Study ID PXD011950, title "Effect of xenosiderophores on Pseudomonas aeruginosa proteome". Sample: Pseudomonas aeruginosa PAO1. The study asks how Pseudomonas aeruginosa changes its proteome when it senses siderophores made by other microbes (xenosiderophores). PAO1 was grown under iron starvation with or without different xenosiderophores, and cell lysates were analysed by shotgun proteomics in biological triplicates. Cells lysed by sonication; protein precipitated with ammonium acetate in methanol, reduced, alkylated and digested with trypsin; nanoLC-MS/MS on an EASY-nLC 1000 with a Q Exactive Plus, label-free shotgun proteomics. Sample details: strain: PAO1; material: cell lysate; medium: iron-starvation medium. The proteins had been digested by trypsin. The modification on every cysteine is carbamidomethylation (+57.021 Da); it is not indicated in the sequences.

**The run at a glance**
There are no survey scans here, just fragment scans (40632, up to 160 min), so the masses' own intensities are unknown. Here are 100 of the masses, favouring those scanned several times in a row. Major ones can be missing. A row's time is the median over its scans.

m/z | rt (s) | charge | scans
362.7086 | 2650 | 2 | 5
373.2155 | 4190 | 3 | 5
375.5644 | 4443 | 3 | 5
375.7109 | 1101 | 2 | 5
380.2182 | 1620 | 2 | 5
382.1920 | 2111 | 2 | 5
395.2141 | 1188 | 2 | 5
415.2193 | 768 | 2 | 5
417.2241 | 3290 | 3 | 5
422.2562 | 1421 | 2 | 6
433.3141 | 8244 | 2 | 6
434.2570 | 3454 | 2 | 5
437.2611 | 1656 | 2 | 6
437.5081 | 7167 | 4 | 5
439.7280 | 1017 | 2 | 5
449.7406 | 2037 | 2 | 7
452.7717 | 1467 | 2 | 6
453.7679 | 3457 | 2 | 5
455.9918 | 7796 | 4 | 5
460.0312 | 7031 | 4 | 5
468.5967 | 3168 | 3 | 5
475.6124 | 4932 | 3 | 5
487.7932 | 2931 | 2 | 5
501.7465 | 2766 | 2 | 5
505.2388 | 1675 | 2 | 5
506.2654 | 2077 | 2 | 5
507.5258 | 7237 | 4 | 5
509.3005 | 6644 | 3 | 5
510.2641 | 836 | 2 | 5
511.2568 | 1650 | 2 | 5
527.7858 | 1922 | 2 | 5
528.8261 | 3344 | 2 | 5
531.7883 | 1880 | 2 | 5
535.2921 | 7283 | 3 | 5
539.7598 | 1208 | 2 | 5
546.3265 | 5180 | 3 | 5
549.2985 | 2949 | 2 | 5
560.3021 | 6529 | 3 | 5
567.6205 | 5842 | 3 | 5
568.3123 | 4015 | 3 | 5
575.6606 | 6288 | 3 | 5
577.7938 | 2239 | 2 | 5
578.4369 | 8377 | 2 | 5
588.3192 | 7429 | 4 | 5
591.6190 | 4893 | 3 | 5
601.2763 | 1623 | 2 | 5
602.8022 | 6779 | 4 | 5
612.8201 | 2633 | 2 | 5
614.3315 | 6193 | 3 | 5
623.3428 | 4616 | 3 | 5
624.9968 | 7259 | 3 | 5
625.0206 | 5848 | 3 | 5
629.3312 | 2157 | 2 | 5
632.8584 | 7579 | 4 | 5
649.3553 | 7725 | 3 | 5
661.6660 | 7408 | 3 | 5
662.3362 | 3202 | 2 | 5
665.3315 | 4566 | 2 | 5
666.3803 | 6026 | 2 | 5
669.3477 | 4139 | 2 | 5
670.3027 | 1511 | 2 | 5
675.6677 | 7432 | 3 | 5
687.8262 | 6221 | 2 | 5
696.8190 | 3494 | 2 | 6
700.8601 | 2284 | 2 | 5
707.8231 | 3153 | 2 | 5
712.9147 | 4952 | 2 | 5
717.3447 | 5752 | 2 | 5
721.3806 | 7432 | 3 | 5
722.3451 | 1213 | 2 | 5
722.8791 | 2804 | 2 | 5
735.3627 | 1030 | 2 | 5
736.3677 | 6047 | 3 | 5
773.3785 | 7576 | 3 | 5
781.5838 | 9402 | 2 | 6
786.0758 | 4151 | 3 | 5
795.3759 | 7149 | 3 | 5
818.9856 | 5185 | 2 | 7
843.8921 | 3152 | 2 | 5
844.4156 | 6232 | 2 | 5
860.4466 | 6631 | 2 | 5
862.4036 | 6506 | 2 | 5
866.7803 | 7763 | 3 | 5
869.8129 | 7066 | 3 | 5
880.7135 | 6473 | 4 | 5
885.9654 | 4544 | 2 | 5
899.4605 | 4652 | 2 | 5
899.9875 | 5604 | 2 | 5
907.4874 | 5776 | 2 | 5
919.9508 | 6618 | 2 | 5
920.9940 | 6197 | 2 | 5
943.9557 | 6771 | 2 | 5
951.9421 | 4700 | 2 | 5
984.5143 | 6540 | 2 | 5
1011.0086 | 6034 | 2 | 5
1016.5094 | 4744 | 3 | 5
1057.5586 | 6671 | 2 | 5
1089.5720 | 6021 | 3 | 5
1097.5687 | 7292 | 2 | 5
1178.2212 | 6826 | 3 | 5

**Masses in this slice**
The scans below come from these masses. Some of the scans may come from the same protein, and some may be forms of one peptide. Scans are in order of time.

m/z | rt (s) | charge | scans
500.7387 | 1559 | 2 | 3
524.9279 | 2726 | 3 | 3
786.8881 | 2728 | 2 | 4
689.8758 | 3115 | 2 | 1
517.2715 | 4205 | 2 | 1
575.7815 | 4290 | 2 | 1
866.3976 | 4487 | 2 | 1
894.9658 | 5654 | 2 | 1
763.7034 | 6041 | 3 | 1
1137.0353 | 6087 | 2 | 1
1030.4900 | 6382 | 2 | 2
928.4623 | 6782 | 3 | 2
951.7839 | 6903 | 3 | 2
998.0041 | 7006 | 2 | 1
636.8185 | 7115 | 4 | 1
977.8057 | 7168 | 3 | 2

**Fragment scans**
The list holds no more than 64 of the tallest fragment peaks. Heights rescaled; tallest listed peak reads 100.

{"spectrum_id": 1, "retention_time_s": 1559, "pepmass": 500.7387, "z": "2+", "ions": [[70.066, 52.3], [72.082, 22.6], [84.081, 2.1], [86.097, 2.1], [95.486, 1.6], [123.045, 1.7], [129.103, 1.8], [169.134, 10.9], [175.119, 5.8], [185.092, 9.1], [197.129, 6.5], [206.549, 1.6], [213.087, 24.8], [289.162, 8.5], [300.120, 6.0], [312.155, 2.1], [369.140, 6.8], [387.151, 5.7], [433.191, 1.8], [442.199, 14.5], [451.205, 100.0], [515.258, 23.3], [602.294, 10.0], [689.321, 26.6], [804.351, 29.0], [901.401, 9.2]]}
Peak labels:
175.12  y(1)
289.16  y(2)
515.26  y(4)
602.29  y(5)
689.32  y(6)
804.35  y(7)
901.40  y(8)
451.21  y(8) 2+
197.13  b(2)
312.16  b(3)
442.20  y(8)-H2O 2+
169.13  a(2)
185.09  int SP
213.09  int PD
300.12  int PDS
387.15  int PDSS
70.07  P immonium
72.08  V immonium
Matches:
1. VPDSSPENR (very strong, 99%)

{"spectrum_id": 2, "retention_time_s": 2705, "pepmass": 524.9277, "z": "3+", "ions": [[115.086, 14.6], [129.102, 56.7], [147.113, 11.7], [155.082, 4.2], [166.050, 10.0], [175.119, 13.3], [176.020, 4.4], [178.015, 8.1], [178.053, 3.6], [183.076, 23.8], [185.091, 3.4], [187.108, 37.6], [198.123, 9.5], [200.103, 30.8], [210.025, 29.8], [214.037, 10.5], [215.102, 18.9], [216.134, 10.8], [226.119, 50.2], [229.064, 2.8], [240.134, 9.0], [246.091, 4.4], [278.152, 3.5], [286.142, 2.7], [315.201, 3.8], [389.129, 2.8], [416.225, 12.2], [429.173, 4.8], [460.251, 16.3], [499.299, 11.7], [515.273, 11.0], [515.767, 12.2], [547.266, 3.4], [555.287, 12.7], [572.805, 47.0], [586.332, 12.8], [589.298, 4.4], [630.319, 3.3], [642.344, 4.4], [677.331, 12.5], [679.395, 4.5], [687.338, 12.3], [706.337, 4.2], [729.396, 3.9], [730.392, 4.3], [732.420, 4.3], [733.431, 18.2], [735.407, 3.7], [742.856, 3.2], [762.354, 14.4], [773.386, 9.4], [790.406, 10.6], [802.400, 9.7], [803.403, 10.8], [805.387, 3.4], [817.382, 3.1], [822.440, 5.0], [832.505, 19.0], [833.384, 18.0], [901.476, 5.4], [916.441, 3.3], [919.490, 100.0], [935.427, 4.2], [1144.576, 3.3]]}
Peak labels:
147.11  y(1)
278.15  y(2)
735.41  y(6)
822.44  y(7)
919.49  y(8)
460.25  y(8) 2+
572.81  y(10) 2+
630.32  y(11) 2+
687.34  y(12) 2+
200.10  b(2)
429.17  b(4)
129.10  y(1)-H2O
901.48  y(8)-H2O
515.27  y(9)-H2O 2+
515.77  y(9)-NH3 2+
742.86  y(13)-NH3 2+
183.08  b(2)-NH3
642.34  int PSSKEL
Matches:
1. AQNDPQPSSKELMK (very strong, 99%)

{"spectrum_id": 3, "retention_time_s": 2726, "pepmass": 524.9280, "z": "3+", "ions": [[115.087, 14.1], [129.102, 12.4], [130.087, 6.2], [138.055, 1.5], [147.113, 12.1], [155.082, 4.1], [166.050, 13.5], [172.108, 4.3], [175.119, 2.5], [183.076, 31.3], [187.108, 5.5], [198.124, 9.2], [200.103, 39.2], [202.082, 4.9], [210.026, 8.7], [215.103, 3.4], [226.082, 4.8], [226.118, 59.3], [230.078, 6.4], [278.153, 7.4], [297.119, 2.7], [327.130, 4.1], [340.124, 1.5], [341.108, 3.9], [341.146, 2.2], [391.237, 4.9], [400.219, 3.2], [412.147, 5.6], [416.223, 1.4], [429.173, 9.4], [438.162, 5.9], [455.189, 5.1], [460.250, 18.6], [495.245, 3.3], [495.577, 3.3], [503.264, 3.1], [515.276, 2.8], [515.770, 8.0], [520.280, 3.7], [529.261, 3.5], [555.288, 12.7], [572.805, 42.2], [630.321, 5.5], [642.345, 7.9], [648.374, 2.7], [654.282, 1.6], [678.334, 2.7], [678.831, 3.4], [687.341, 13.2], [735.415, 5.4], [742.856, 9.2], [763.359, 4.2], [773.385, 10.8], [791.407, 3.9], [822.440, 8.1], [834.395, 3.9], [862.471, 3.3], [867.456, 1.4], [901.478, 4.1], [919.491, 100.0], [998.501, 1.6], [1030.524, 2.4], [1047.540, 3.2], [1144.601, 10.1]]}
Same precursor as scan 2 and at about the same time. The peaks in common include that scan's y(1), y(2), y(7), y(8), y(8) 2+, y(10) 2+, y(11) 2+ and y(12) 2+.
Peak labels:
147.11  y(1)
278.15  y(2)
391.24  y(3)
520.28  y(4)
648.37  y(5)
822.44  y(7)
919.49  y(8)
460.25  y(8) 2+
1144.60  y(10)
572.81  y(10) 2+
630.32  y(11) 2+
687.34  y(12) 2+
200.10  b(2)
429.17  b(4)
654.28  b(6)
129.10  y(1)-H2O
130.09  y(1)-NH3
901.48  y(8)-H2O
1030.52  y(9)-NH3
515.28  y(9)-H2O 2+
515.77  y(9)-NH3 2+
678.33  y(12)-H2O 2+
678.83  y(12)-NH3 2+
742.86  y(13)-NH3 2+
183.08  b(2)-NH3
297.12  b(3)-NH3
412.15  b(4)-NH3
172.11  a(2)
198.12  int PQ-CO
202.08  int ND-CO
226.12  int PQ
230.08  int ND
327.13  int NDP
341.15  int DPQ
400.22  int PSSK
455.19  int QNDP
529.26  int PSSKE
642.35  int PSSKEL
Matches:
1. AQNDPQPSSKELMK (very strong, 99%)

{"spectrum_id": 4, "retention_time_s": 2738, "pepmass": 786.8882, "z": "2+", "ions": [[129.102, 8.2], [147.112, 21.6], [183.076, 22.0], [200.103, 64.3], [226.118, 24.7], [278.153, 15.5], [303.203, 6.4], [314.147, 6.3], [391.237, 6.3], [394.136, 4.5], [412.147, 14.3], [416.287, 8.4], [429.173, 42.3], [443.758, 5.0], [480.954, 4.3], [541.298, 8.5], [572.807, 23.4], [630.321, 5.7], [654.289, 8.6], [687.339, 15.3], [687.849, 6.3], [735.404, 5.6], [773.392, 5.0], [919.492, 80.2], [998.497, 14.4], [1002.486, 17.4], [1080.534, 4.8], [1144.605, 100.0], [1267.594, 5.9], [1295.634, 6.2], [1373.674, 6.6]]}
Same neutral mass as scan 3, at another charge and at about the same time. Recurring here: scan 3's y(1), y(2), y(3), y(8), y(10), y(10) 2+, y(11) 2+ and y(12) 2+.
Peak labels:
147.11  y(1)
278.15  y(2)
391.24  y(3)
735.40  y(6)
919.49  y(8)
1144.61  y(10)
572.81  y(10) 2+
630.32  y(11) 2+
1373.67  y(12)
687.34  y(12) 2+
200.10  b(2)
314.15  b(3)
429.17  b(4)
654.29  b(6)
1295.63  b(12)
129.10  y(1)-H2O
183.08  b(2)-NH3
412.15  b(4)-NH3
226.12  int PQ
Matches:
1. AQNDPQPSSKELMK (very strong, 99%)

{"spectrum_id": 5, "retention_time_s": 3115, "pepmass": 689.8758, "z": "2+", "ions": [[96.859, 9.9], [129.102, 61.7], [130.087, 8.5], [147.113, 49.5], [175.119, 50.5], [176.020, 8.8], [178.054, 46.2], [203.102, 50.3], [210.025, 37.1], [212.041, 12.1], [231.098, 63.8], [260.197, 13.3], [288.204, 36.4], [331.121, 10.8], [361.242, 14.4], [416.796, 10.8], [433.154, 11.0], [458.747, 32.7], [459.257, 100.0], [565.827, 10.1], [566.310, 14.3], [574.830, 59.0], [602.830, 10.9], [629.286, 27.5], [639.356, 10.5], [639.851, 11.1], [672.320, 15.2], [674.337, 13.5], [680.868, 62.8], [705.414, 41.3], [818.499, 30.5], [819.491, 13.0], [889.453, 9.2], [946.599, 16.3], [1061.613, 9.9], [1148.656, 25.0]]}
Peak labels:
147.11  y(1)
260.20  y(2)
361.24  y(3)
705.41  y(6)
818.50  y(7)
946.60  y(8)
1061.61  y(9)
1148.66  y(10)
574.83  y(10) 2+
639.36  y(11) 2+
231.10  b(2)
433.15  b(4)
674.34  b(6)
889.45  b(8)
129.10  y(1)-H2O
130.09  y(1)-NH3
565.83  y(10)-H2O 2+
566.31  y(10)-NH3 2+
203.10  a(2)
680.87  precursor-H2O 2+
Matches:
1. TESDKLSKETLK (very strong, 99%)

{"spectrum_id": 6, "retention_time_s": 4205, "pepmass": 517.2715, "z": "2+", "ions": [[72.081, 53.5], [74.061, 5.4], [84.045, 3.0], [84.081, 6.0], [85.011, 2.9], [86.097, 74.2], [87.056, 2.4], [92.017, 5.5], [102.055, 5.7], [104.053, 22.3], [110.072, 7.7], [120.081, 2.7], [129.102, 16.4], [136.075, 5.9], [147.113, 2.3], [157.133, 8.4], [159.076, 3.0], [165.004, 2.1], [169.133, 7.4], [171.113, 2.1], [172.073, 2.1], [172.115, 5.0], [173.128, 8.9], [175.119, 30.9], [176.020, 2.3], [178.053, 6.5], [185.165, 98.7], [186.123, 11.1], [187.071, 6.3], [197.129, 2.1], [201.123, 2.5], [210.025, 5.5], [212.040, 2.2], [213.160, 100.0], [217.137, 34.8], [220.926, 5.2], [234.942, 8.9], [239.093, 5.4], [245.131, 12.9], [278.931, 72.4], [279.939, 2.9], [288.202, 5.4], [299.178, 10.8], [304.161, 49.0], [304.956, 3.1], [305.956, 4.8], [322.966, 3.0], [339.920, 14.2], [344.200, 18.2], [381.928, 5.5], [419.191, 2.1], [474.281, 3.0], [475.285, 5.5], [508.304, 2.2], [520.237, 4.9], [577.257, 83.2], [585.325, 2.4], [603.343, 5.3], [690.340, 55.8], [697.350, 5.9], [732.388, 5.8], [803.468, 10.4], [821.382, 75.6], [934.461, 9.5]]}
Peak labels:
175.12  y(1)
304.16  y(2)
419.19  y(3)
520.24  y(4)
577.26  y(5)
690.34  y(6)
821.38  y(7)
934.46  y(8)
213.16  b(2)
344.20  b(3)
185.17  a(2)
159.08  int GT
171.11  int IG
217.14  int LM-CO
245.13  int LM
72.08  V immonium
74.06  T immonium
84.05  E-H2O immonium
86.10  L/I immonium
102.06  E immonium
104.05  M immonium
Matches:
1. VLMIGTDER (very strong, 99%)

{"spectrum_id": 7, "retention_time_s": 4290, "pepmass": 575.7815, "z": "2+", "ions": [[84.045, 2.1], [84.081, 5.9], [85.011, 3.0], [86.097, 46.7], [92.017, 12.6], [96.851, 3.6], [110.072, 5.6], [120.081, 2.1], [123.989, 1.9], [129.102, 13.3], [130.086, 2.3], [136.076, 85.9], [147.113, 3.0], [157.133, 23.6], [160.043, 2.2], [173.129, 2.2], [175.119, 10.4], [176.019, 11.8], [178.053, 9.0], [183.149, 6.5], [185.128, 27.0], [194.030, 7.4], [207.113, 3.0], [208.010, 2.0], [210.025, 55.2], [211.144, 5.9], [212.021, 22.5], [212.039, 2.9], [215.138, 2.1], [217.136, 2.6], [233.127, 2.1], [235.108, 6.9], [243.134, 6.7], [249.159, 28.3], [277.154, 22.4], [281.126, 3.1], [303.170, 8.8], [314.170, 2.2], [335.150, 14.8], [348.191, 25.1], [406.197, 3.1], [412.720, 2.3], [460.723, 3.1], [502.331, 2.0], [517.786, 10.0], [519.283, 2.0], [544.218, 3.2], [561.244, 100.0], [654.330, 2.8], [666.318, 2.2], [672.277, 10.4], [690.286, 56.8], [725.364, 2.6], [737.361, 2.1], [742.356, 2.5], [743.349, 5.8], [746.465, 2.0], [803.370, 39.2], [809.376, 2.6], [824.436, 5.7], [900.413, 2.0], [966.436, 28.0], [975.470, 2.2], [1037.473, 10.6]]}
Peak labels:
175.12  y(1)
335.15  y(2)
561.24  y(4)
281.13  y(4) 2+
690.29  y(5)
803.37  y(6)
966.44  y(7)
1037.47  y(8)
185.13  b(2)
348.19  b(3)
544.22  y(4)-NH3
672.28  y(5)-H2O
157.13  a(2)
207.11  int AY-CO
215.14  int LE-CO
235.11  int AY
243.13  int LE
249.16  int YL-CO
277.15  int YL
406.20  int YLE
84.05  E-H2O immonium
86.10  L/I immonium
136.08  Y immonium
Matches:
1. LAYLEPECR (very strong, 99%)

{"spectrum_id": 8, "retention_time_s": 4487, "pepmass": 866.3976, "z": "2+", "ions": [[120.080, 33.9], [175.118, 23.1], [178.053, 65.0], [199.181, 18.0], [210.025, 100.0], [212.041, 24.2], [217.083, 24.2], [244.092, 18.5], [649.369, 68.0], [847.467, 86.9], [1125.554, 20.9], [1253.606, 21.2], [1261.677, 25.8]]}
Peak labels:
649.37  y(6)
847.47  y(8)
1125.55  y(10)
1253.61  y(12)
217.08  b(2)
244.09  int DGA
120.08  F immonium
Matches:
1. TDFDGADYPTPYKGGK (strong, 90%)

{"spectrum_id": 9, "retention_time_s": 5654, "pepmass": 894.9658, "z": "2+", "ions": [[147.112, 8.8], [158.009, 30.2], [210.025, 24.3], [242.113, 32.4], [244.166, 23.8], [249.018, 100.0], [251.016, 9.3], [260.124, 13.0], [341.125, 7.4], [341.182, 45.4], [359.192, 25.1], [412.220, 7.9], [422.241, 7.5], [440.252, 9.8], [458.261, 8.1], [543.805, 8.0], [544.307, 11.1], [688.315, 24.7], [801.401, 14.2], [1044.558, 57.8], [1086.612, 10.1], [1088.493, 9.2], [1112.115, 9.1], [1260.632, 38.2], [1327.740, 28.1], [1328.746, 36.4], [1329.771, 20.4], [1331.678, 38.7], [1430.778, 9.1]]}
Peak labels:
147.11  y(1)
244.17  y(2)
1044.56  y(9)
1260.63  y(11)
1331.68  y(12)
260.12  b(3)
359.19  b(4)
458.26  b(5)
242.11  b(3)-H2O
341.18  b(4)-H2O
440.25  b(5)-H2O
688.32  int PCTVMV
Matches:
1. SATVVASEPCTVMVIPK (strong, 90%)

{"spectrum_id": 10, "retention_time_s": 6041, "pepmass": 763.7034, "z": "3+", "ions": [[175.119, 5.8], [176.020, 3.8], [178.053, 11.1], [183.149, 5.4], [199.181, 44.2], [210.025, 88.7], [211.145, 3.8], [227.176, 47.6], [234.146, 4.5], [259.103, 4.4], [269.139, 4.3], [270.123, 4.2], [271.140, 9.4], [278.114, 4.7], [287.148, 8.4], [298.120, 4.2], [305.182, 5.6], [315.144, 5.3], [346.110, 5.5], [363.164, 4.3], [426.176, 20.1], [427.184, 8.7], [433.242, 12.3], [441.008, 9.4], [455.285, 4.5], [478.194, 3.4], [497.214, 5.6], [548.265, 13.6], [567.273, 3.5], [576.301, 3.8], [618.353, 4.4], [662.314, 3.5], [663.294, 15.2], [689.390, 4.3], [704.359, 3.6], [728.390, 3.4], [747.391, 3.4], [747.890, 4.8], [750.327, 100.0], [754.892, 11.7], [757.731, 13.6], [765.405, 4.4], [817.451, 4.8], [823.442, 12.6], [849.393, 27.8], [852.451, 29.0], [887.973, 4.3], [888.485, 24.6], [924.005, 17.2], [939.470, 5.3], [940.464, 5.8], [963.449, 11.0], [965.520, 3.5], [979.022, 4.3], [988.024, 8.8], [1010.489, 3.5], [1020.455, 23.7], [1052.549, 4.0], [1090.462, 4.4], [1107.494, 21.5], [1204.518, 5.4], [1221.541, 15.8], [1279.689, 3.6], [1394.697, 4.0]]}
Peak labels:
234.15  y(2)
305.18  y(3)
433.24  y(4)
548.27  y(5)
663.29  y(6)
227.18  b(2)
455.29  b(4)
618.35  b(5)
689.39  b(6)
817.45  b(7)
888.49  b(8)
199.18  a(2)
259.10  int NSG
271.14  int AQA
478.19  int DYAQ
Matches:
1. LLLDYAQAYNSGNVTDDQASK with an M+3 precursor (strong, 90%)
2. LLLDYAQAYN[Deamidated]SGNVTDDQASK with an M+2 precursor (very weak, 5%)
Deamidation and a 13C precursor both add about 1 Da.

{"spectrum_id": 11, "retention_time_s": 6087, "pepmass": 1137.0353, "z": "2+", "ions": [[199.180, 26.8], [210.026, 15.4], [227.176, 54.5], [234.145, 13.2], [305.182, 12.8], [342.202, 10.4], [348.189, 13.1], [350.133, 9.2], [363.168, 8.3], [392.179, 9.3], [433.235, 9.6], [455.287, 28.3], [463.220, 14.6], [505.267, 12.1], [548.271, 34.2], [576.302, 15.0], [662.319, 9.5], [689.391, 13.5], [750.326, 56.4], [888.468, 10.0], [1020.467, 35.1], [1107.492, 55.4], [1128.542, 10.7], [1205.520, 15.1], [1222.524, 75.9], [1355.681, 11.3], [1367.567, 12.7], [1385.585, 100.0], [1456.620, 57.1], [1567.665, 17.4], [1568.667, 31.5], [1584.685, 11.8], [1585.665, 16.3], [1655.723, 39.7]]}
Peak labels:
234.15  y(2)
305.18  y(3)
433.24  y(4)
548.27  y(5)
750.33  y(7)
1020.47  y(10)
1107.49  y(11)
1222.52  y(12)
1385.59  y(13)
1456.62  y(14)
1584.69  y(15)
1655.72  y(16)
227.18  b(2)
455.29  b(4)
689.39  b(6)
1367.57  y(13)-H2O
1567.67  y(15)-NH3
199.18  a(2)
342.20  int LLD
350.13  int DYA
363.17  int YAQ
392.18  int LDY
463.22  int LDYA
505.27  int LLDY
1568.67  y(15)-NH3 M+1
Matches:
1. LLLDYAQAYN[Deamidated]SGNVSDDQASK (very strong, 99%)

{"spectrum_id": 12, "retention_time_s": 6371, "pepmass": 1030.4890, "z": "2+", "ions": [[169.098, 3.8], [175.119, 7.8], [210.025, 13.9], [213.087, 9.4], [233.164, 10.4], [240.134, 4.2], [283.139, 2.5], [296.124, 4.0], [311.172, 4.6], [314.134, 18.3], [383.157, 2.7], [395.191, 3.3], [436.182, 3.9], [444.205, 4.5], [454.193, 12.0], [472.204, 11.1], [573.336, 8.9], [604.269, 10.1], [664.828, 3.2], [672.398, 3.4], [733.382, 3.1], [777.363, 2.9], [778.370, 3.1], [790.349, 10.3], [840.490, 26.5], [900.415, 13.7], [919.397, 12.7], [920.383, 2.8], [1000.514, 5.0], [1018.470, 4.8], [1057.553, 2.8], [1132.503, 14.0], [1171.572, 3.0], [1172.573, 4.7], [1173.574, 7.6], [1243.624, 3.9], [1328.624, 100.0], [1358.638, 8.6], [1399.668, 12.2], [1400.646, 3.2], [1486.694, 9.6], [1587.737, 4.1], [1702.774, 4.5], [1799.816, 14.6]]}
Peak labels:
175.12  y(1)
604.27  y(5)
790.35  y(6)
919.40  y(7)
1018.47  y(8)
1132.50  y(9)
1328.62  y(11)
1399.67  y(12)
1486.69  y(13)
1587.74  y(14)
1702.77  y(15)
1799.82  y(16)
900.42  y(16) 2+
233.16  a(2)
169.10  int AP
213.09  int PD
296.12  int PDT-H2O
311.17  int PVN
314.13  int PDT
472.20  int PDTSA
Matches:
1. FLPDTSAPVNVEWGEENR (very strong, 99%)

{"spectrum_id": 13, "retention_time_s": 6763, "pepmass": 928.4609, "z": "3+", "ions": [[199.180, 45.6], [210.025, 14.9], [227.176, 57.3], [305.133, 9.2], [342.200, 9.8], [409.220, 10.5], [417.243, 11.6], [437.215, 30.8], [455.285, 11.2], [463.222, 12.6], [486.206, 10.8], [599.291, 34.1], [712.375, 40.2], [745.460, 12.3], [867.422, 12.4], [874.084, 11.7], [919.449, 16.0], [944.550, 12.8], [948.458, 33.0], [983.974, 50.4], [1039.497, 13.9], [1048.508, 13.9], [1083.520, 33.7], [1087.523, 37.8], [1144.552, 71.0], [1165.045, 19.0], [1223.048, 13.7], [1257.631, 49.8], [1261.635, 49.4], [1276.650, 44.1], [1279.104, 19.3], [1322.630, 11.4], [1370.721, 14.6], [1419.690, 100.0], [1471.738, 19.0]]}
Peak labels:
417.24  y(3)
745.46  y(6)
944.55  y(8)
1261.64  y(11)
948.46  y(17) 2+
983.97  y(18) 2+
1083.52  y(20) 2+
1165.05  y(21) 2+
1279.10  y(23) 2+
227.18  b(2)
455.29  b(4)
1039.50  y(19)-NH3 2+
199.18  a(2)
342.20  int LLD
Matches:
1. LLLDYAQAYNSGNVSDDQASKLIER (strong, 90%)

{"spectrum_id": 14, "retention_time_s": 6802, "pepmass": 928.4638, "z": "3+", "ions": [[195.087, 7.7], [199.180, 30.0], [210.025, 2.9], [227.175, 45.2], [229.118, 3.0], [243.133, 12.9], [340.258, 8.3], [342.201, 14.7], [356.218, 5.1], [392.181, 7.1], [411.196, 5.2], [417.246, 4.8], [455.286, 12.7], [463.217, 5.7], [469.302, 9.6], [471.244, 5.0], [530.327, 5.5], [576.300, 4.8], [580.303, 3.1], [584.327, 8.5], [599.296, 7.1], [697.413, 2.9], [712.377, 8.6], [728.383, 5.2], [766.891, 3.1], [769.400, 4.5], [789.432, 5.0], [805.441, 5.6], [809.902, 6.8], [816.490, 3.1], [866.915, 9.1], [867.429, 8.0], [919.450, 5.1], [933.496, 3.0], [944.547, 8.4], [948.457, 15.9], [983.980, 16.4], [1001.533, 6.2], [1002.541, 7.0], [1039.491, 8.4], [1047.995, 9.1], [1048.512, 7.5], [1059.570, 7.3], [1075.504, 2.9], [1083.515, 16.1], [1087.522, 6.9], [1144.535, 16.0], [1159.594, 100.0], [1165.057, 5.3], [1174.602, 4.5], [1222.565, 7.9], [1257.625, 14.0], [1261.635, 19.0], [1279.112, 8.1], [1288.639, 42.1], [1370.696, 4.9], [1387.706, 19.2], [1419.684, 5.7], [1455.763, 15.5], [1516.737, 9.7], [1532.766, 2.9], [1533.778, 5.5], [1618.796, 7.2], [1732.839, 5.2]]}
The same precursor as scan 13. The peaks in common include that scan's y(3), y(8), y(11), y(17) 2+, y(18) 2+, y(20) 2+, y(21) 2+ and y(23) 2+.
Peak labels:
417.25  y(3)
530.33  y(4)
816.49  y(7)
944.55  y(8)
1059.57  y(9)
1174.60  y(10)
1261.64  y(11)
1618.80  y(15)
809.90  y(15) 2+
1732.84  y(16)
866.92  y(16) 2+
948.46  y(17) 2+
983.98  y(18) 2+
1048.00  y(19) 2+
1083.52  y(20) 2+
1165.06  y(21) 2+
1222.57  y(22) 2+
1279.11  y(23) 2+
227.18  b(2)
340.26  b(3)
455.29  b(4)
1039.49  y(19)-NH3 2+
199.18  a(2)
342.20  int LLD
356.22  int LIE
392.18  int LDY
463.22  int LDYA
Matches:
1. LLLDYAQAYNSGNVSDDQASKLIER (very strong, 99%)

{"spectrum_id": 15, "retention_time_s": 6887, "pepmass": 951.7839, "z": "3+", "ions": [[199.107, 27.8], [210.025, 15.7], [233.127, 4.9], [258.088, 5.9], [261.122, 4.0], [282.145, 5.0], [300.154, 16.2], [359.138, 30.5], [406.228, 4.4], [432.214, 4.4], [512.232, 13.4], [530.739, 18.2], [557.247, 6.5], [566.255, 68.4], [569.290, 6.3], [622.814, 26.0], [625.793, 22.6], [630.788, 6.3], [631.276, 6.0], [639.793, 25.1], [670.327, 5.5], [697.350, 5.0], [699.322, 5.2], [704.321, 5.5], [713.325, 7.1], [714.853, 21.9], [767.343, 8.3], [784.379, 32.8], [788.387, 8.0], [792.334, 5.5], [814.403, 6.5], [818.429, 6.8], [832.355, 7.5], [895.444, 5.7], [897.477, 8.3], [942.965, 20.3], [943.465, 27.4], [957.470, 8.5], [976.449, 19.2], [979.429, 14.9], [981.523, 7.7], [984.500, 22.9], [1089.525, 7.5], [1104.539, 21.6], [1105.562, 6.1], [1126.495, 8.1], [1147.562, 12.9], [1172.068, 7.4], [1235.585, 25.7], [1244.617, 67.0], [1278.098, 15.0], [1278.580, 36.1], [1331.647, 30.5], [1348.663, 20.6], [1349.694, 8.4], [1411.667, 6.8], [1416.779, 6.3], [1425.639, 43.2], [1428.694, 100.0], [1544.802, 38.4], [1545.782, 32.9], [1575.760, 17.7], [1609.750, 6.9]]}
Peak labels:
406.23  y(4)
569.29  y(5)
697.35  y(6)
784.38  y(7)
897.48  y(8)
984.50  y(9)
1147.56  y(10)
1244.62  y(11)
622.81  y(11) 2+
1331.65  y(12)
1428.69  y(13)
714.85  y(13) 2+
1575.76  y(14)
788.39  y(14) 2+
199.11  b(2)
300.15  b(3)
512.23  b(5)
530.74  b(10) 2+
566.26  b(11) 2+
1278.58  b(12)
639.79  b(12) 2+
1425.64  b(13)
713.33  b(13) 2+
1609.75  b(15)
1411.67  y(13)-NH3
282.15  b(3)-H2O
557.25  b(11)-H2O 2+
630.79  b(12)-H2O 2+
631.28  b(12)-NH3 2+
704.32  b(13)-H2O 2+
233.13  int PY-CO
261.12  int PY
Matches:
1. TPTPDPAEHNAFFPSPYSLSQYTSAK (very strong, 99%)

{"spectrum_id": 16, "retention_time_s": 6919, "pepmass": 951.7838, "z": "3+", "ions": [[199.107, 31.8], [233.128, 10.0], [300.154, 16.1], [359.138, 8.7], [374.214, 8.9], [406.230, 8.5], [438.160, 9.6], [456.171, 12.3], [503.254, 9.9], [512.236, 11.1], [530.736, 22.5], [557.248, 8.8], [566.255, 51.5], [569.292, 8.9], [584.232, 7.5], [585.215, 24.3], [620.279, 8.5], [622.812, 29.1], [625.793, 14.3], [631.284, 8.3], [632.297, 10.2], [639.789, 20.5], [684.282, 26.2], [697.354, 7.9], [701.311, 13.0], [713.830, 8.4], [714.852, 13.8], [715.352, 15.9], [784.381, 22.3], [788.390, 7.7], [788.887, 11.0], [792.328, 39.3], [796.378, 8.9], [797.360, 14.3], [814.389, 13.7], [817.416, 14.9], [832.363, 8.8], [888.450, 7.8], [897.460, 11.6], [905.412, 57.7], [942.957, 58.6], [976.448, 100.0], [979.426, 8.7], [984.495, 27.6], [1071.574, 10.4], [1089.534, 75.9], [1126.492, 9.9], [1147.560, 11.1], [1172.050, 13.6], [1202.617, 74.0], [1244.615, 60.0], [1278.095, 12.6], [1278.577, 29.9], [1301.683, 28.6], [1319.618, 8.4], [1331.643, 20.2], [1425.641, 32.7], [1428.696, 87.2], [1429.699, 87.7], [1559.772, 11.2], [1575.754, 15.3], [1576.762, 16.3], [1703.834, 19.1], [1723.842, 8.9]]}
The same precursor as scan 15. Shared peaks include scan 15's y(10), y(11), y(11) 2+, y(12), y(13), y(13) 2+, y(14) and y(14) 2+.
Peak labels:
406.23  y(4)
569.29  y(5)
697.35  y(6)
784.38  y(7)
897.46  y(8)
984.50  y(9)
1147.56  y(10)
1244.62  y(11)
622.81  y(11) 2+
1331.64  y(12)
1428.70  y(13)
714.85  y(13) 2+
1575.75  y(14)
788.39  y(14) 2+
199.11  b(2)
300.15  b(3)
512.24  b(5)
530.74  b(10) 2+
566.26  b(11) 2+
1278.58  b(12)
639.79  b(12) 2+
1425.64  b(13)
557.25  b(11)-H2O 2+
620.28  int PAEHNA
715.35  y(13) 2+ M+1
788.89  y(14) 2+ M+1
1429.70  y(13) M+1
1576.76  y(14) M+1
Matches:
1. TPTPDPAEHNAFFPSPYSLSQYTSAK (very strong, 99%)

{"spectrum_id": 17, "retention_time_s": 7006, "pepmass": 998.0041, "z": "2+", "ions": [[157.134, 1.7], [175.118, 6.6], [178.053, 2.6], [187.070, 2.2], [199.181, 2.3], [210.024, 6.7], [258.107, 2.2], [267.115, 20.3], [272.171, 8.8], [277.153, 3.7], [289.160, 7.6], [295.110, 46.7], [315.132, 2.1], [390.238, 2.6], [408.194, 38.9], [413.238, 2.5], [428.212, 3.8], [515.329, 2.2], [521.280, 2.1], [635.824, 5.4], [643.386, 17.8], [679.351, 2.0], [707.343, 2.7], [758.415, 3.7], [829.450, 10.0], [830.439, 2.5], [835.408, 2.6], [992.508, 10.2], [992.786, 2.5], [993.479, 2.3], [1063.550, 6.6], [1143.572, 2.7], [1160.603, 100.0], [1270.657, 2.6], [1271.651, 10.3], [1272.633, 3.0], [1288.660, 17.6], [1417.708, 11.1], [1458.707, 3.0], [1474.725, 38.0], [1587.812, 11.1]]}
Peak labels:
175.12  y(1)
289.16  y(2)
515.33  y(4)
643.39  y(5)
758.42  y(6)
829.45  y(7)
992.51  y(8)
1063.55  y(9)
1160.60  y(10)
1288.66  y(11)
1417.71  y(12)
1474.73  y(13)
1587.81  y(14)
295.11  b(2)
408.19  b(3)
521.28  b(4)
707.34  b(6)
1143.57  y(10)-NH3
1270.66  y(11)-H2O
635.82  y(11)-H2O 2+
267.12  a(2)
679.35  a(6)
187.07  int GE
258.11  int EQ
277.15  int YL
315.13  int GEQ
390.24  int YLL
413.24  int LLGE
428.21  int LGEQ
Matches:
1. MYLLGEQPAYADQLINR (very strong, 99%)

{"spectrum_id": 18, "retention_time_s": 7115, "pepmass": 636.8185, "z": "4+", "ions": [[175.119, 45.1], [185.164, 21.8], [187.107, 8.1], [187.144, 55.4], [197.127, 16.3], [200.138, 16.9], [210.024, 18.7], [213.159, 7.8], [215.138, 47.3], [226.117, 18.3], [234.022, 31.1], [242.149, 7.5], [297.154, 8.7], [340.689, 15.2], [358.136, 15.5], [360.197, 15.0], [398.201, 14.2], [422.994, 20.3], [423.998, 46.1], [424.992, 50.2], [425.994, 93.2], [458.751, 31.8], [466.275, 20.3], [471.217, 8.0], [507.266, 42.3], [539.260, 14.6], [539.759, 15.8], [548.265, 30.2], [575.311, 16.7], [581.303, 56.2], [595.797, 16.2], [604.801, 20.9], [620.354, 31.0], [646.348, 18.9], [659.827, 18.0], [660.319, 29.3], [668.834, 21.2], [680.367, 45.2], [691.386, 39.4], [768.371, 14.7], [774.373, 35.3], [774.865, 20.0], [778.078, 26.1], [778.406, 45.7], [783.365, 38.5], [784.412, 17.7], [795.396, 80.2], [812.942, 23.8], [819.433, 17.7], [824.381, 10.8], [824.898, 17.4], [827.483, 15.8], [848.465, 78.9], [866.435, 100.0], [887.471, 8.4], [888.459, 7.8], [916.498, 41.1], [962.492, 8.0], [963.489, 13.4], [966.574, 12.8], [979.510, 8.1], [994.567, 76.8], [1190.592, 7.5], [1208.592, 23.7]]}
Peak labels:
175.12  y(1)
466.28  y(3)
581.30  y(4)
680.37  y(5)
340.69  y(5) 2+
795.40  y(6)
398.20  y(6) 2+
866.44  y(7)
979.51  y(8)
768.37  b(6)
548.27  b(9) 2+
1208.59  b(10)
604.80  b(10) 2+
668.83  b(11) 2+
783.37  b(13) 2+
962.49  y(8)-NH3
539.26  b(9)-H2O 2+
539.76  b(9)-NH3 2+
1190.59  b(10)-H2O
595.80  b(10)-H2O 2+
659.83  b(11)-H2O 2+
660.32  b(11)-NH3 2+
774.37  b(13)-H2O 2+
774.87  b(13)-NH3 2+
215.14  a(2)
242.15  int QI
358.14  int QND
471.22  int IQND
Matches:
1. ELMKEHQAQIQNDLADVDYKR (very strong, 99%)

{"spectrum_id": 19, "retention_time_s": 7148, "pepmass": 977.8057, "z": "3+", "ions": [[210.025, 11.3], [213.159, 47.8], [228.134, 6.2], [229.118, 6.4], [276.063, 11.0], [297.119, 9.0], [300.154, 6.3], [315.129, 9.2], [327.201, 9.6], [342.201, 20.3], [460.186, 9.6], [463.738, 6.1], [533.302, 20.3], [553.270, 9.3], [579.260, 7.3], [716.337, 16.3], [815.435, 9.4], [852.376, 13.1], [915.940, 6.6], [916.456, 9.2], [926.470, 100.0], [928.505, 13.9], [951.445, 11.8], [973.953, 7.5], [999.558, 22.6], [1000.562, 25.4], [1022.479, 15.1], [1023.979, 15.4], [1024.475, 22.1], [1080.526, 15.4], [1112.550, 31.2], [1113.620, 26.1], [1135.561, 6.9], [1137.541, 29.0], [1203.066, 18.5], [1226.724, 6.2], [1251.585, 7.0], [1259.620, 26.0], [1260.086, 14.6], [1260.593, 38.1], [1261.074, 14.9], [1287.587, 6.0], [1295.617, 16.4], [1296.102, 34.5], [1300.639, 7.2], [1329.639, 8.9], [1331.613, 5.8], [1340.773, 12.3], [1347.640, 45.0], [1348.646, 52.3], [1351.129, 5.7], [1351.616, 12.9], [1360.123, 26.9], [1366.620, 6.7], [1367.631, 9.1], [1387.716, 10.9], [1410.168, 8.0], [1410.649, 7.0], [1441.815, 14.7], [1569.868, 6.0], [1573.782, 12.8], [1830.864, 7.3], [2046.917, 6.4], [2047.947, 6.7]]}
Peak labels:
553.27  y(4)
716.34  y(5)
926.47  y(7)
463.74  y(7) 2+
1112.55  y(8)
1259.62  y(9)
1387.72  y(10)
1573.78  y(12)
1830.86  y(14)
915.94  y(14) 2+
1023.98  y(16) 2+
1080.53  y(17) 2+
1137.54  y(18) 2+
1203.07  y(19) 2+
1260.09  y(20) 2+
1295.62  y(21) 2+
1360.12  y(22) 2+
213.16  b(2)
342.20  b(3)
1251.59  y(20)-NH3 2+
1351.13  y(22)-H2O 2+
1351.62  y(22)-NH3 2+
228.13  int NL
229.12  int VE
297.12  int EAN-H2O
300.15  int VEA
315.13  int EAN
1024.48  y(16) 2+ M+1
1260.59  y(20) 2+ M+1
Matches:
1. IVEANMNLTDQEGEKFWPIYNTYR (very strong, 99%)

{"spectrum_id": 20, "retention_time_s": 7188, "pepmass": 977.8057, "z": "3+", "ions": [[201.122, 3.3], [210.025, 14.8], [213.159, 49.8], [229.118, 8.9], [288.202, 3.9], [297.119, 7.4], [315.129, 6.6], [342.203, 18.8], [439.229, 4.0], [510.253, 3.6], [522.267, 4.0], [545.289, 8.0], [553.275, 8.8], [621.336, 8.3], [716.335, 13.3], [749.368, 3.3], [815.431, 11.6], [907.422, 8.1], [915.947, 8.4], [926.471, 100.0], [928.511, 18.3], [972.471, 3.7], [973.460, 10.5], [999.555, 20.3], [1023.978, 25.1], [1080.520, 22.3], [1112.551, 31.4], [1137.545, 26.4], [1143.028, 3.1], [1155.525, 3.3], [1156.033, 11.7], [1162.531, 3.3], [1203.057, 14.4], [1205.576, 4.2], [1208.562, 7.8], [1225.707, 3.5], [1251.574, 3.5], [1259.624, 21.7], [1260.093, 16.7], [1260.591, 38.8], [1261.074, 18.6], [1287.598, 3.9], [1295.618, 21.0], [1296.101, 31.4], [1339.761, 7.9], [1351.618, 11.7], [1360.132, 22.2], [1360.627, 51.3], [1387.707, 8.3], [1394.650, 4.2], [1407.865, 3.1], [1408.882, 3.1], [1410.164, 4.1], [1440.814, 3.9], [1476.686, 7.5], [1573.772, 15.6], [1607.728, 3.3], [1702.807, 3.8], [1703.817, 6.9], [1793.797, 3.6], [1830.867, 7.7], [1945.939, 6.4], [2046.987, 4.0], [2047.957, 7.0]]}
Same precursor as scan 19. The peaks in common include that scan's y(14) 2+, y(16) 2+, y(17) 2+, y(18) 2+, y(19) 2+, y(20) 2+, y(21) 2+ and y(22) 2+.
Peak labels:
439.23  y(3)
553.28  y(4)
716.34  y(5)
926.47  y(7)
1112.55  y(8)
1259.62  y(9)
1387.71  y(10)
1573.77  y(12)
1702.81  y(13)
1830.87  y(14)
915.95  y(14) 2+
1945.94  y(15)
973.46  y(15) 2+
2046.99  y(16)
1023.98  y(16) 2+
1080.52  y(17) 2+
1137.55  y(18) 2+
1203.06  y(19) 2+
1260.09  y(20) 2+
1295.62  y(21) 2+
1360.13  y(22) 2+
213.16  b(2)
342.20  b(3)
907.42  y(14)-NH3 2+
1251.57  y(20)-NH3 2+
1351.62  y(22)-NH3 2+
510.25  b(5)-NH3
201.12  int VE-CO
229.12  int VE
297.12  int EAN-H2O
315.13  int EAN
1260.59  y(20) 2+ M+1
1360.63  y(22) 2+ M+1
1703.82  y(13) M+1
Matches:
1. IVEANMNLTDQEGEKFWPIYNTYR (very strong, 99%)

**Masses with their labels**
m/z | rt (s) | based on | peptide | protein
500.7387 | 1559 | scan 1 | VPDSSPENR | spuB
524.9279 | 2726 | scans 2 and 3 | AQNDPQPSSKELMK | Transcriptional regulator (A0A071L5M7)
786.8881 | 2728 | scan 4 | AQNDPQPSSKELMK | Transcriptional regulator (A0A071L5M7)
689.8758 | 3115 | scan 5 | TESDKLSKETLK | Transcriptional regulator (A0A071L5M7)
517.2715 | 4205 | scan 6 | VLMIGTDER | hchA
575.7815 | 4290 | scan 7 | LAYLEPECR | NAD-dependent epimerase/dehydratase domain-containing protein (Q9HVG0)
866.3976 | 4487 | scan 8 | TDFDGADYPTPYKGGK | hchA
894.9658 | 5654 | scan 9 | SATVVASEPCTVMVIPK | cbpA
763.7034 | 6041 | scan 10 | LLLDYAQAYNSGNVTDDQASK with an M+3 precursor | a variant or close relative of Transcriptional regulator (A0A071L5M7)
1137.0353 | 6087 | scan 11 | LLLDYAQAYN[Deamidated]SGNVSDDQASK | Transcriptional regulator (A0A071L5M7)
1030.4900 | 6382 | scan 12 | FLPDTSAPVNVEWGEENR | spuB
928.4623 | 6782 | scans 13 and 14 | LLLDYAQAYNSGNVSDDQASKLIER | Transcriptional regulator (A0A071L5M7)
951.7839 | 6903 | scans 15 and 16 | TPTPDPAEHNAFFPSPYSLSQYTSAK | hchA
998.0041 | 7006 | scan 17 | MYLLGEQPAYADQLINR | cbpA
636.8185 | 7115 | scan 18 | ELMKEHQAQIQNDLADVDYKR | Transcriptional regulator (A0A071L5M7)
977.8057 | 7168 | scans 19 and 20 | IVEANMNLTDQEGEKFWPIYNTYR | Transcriptional regulator (A0A071L5M7)

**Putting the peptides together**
- Scans 1 and 12: 2 peptides of Probable glutamine synthetase (spuB, Q9I6J3). These scans cover residues 315-332 and 338-346 of its 452 residues.
- Scans 2, 3, 4, 5, 10, 11, 13, 14, 18, 19 and 20: 7 peptides of Transcriptional regulator (CAZ10_33105, A0A071L5M7) or of its close relatives.
- Scans 6, 8, 15 and 16: 3 peptides of Protein/nucleic acid deglycase HchA (hchA, Q9I4K0). These scans cover residues 10-51 and 53-61 of its 291 residues.
- Scans 9 and 17: 2 peptides of cAMP-binding protein A (cbpA, Q9HV93). These scans cover residues 1-17 and 208-224 of its 265 residues.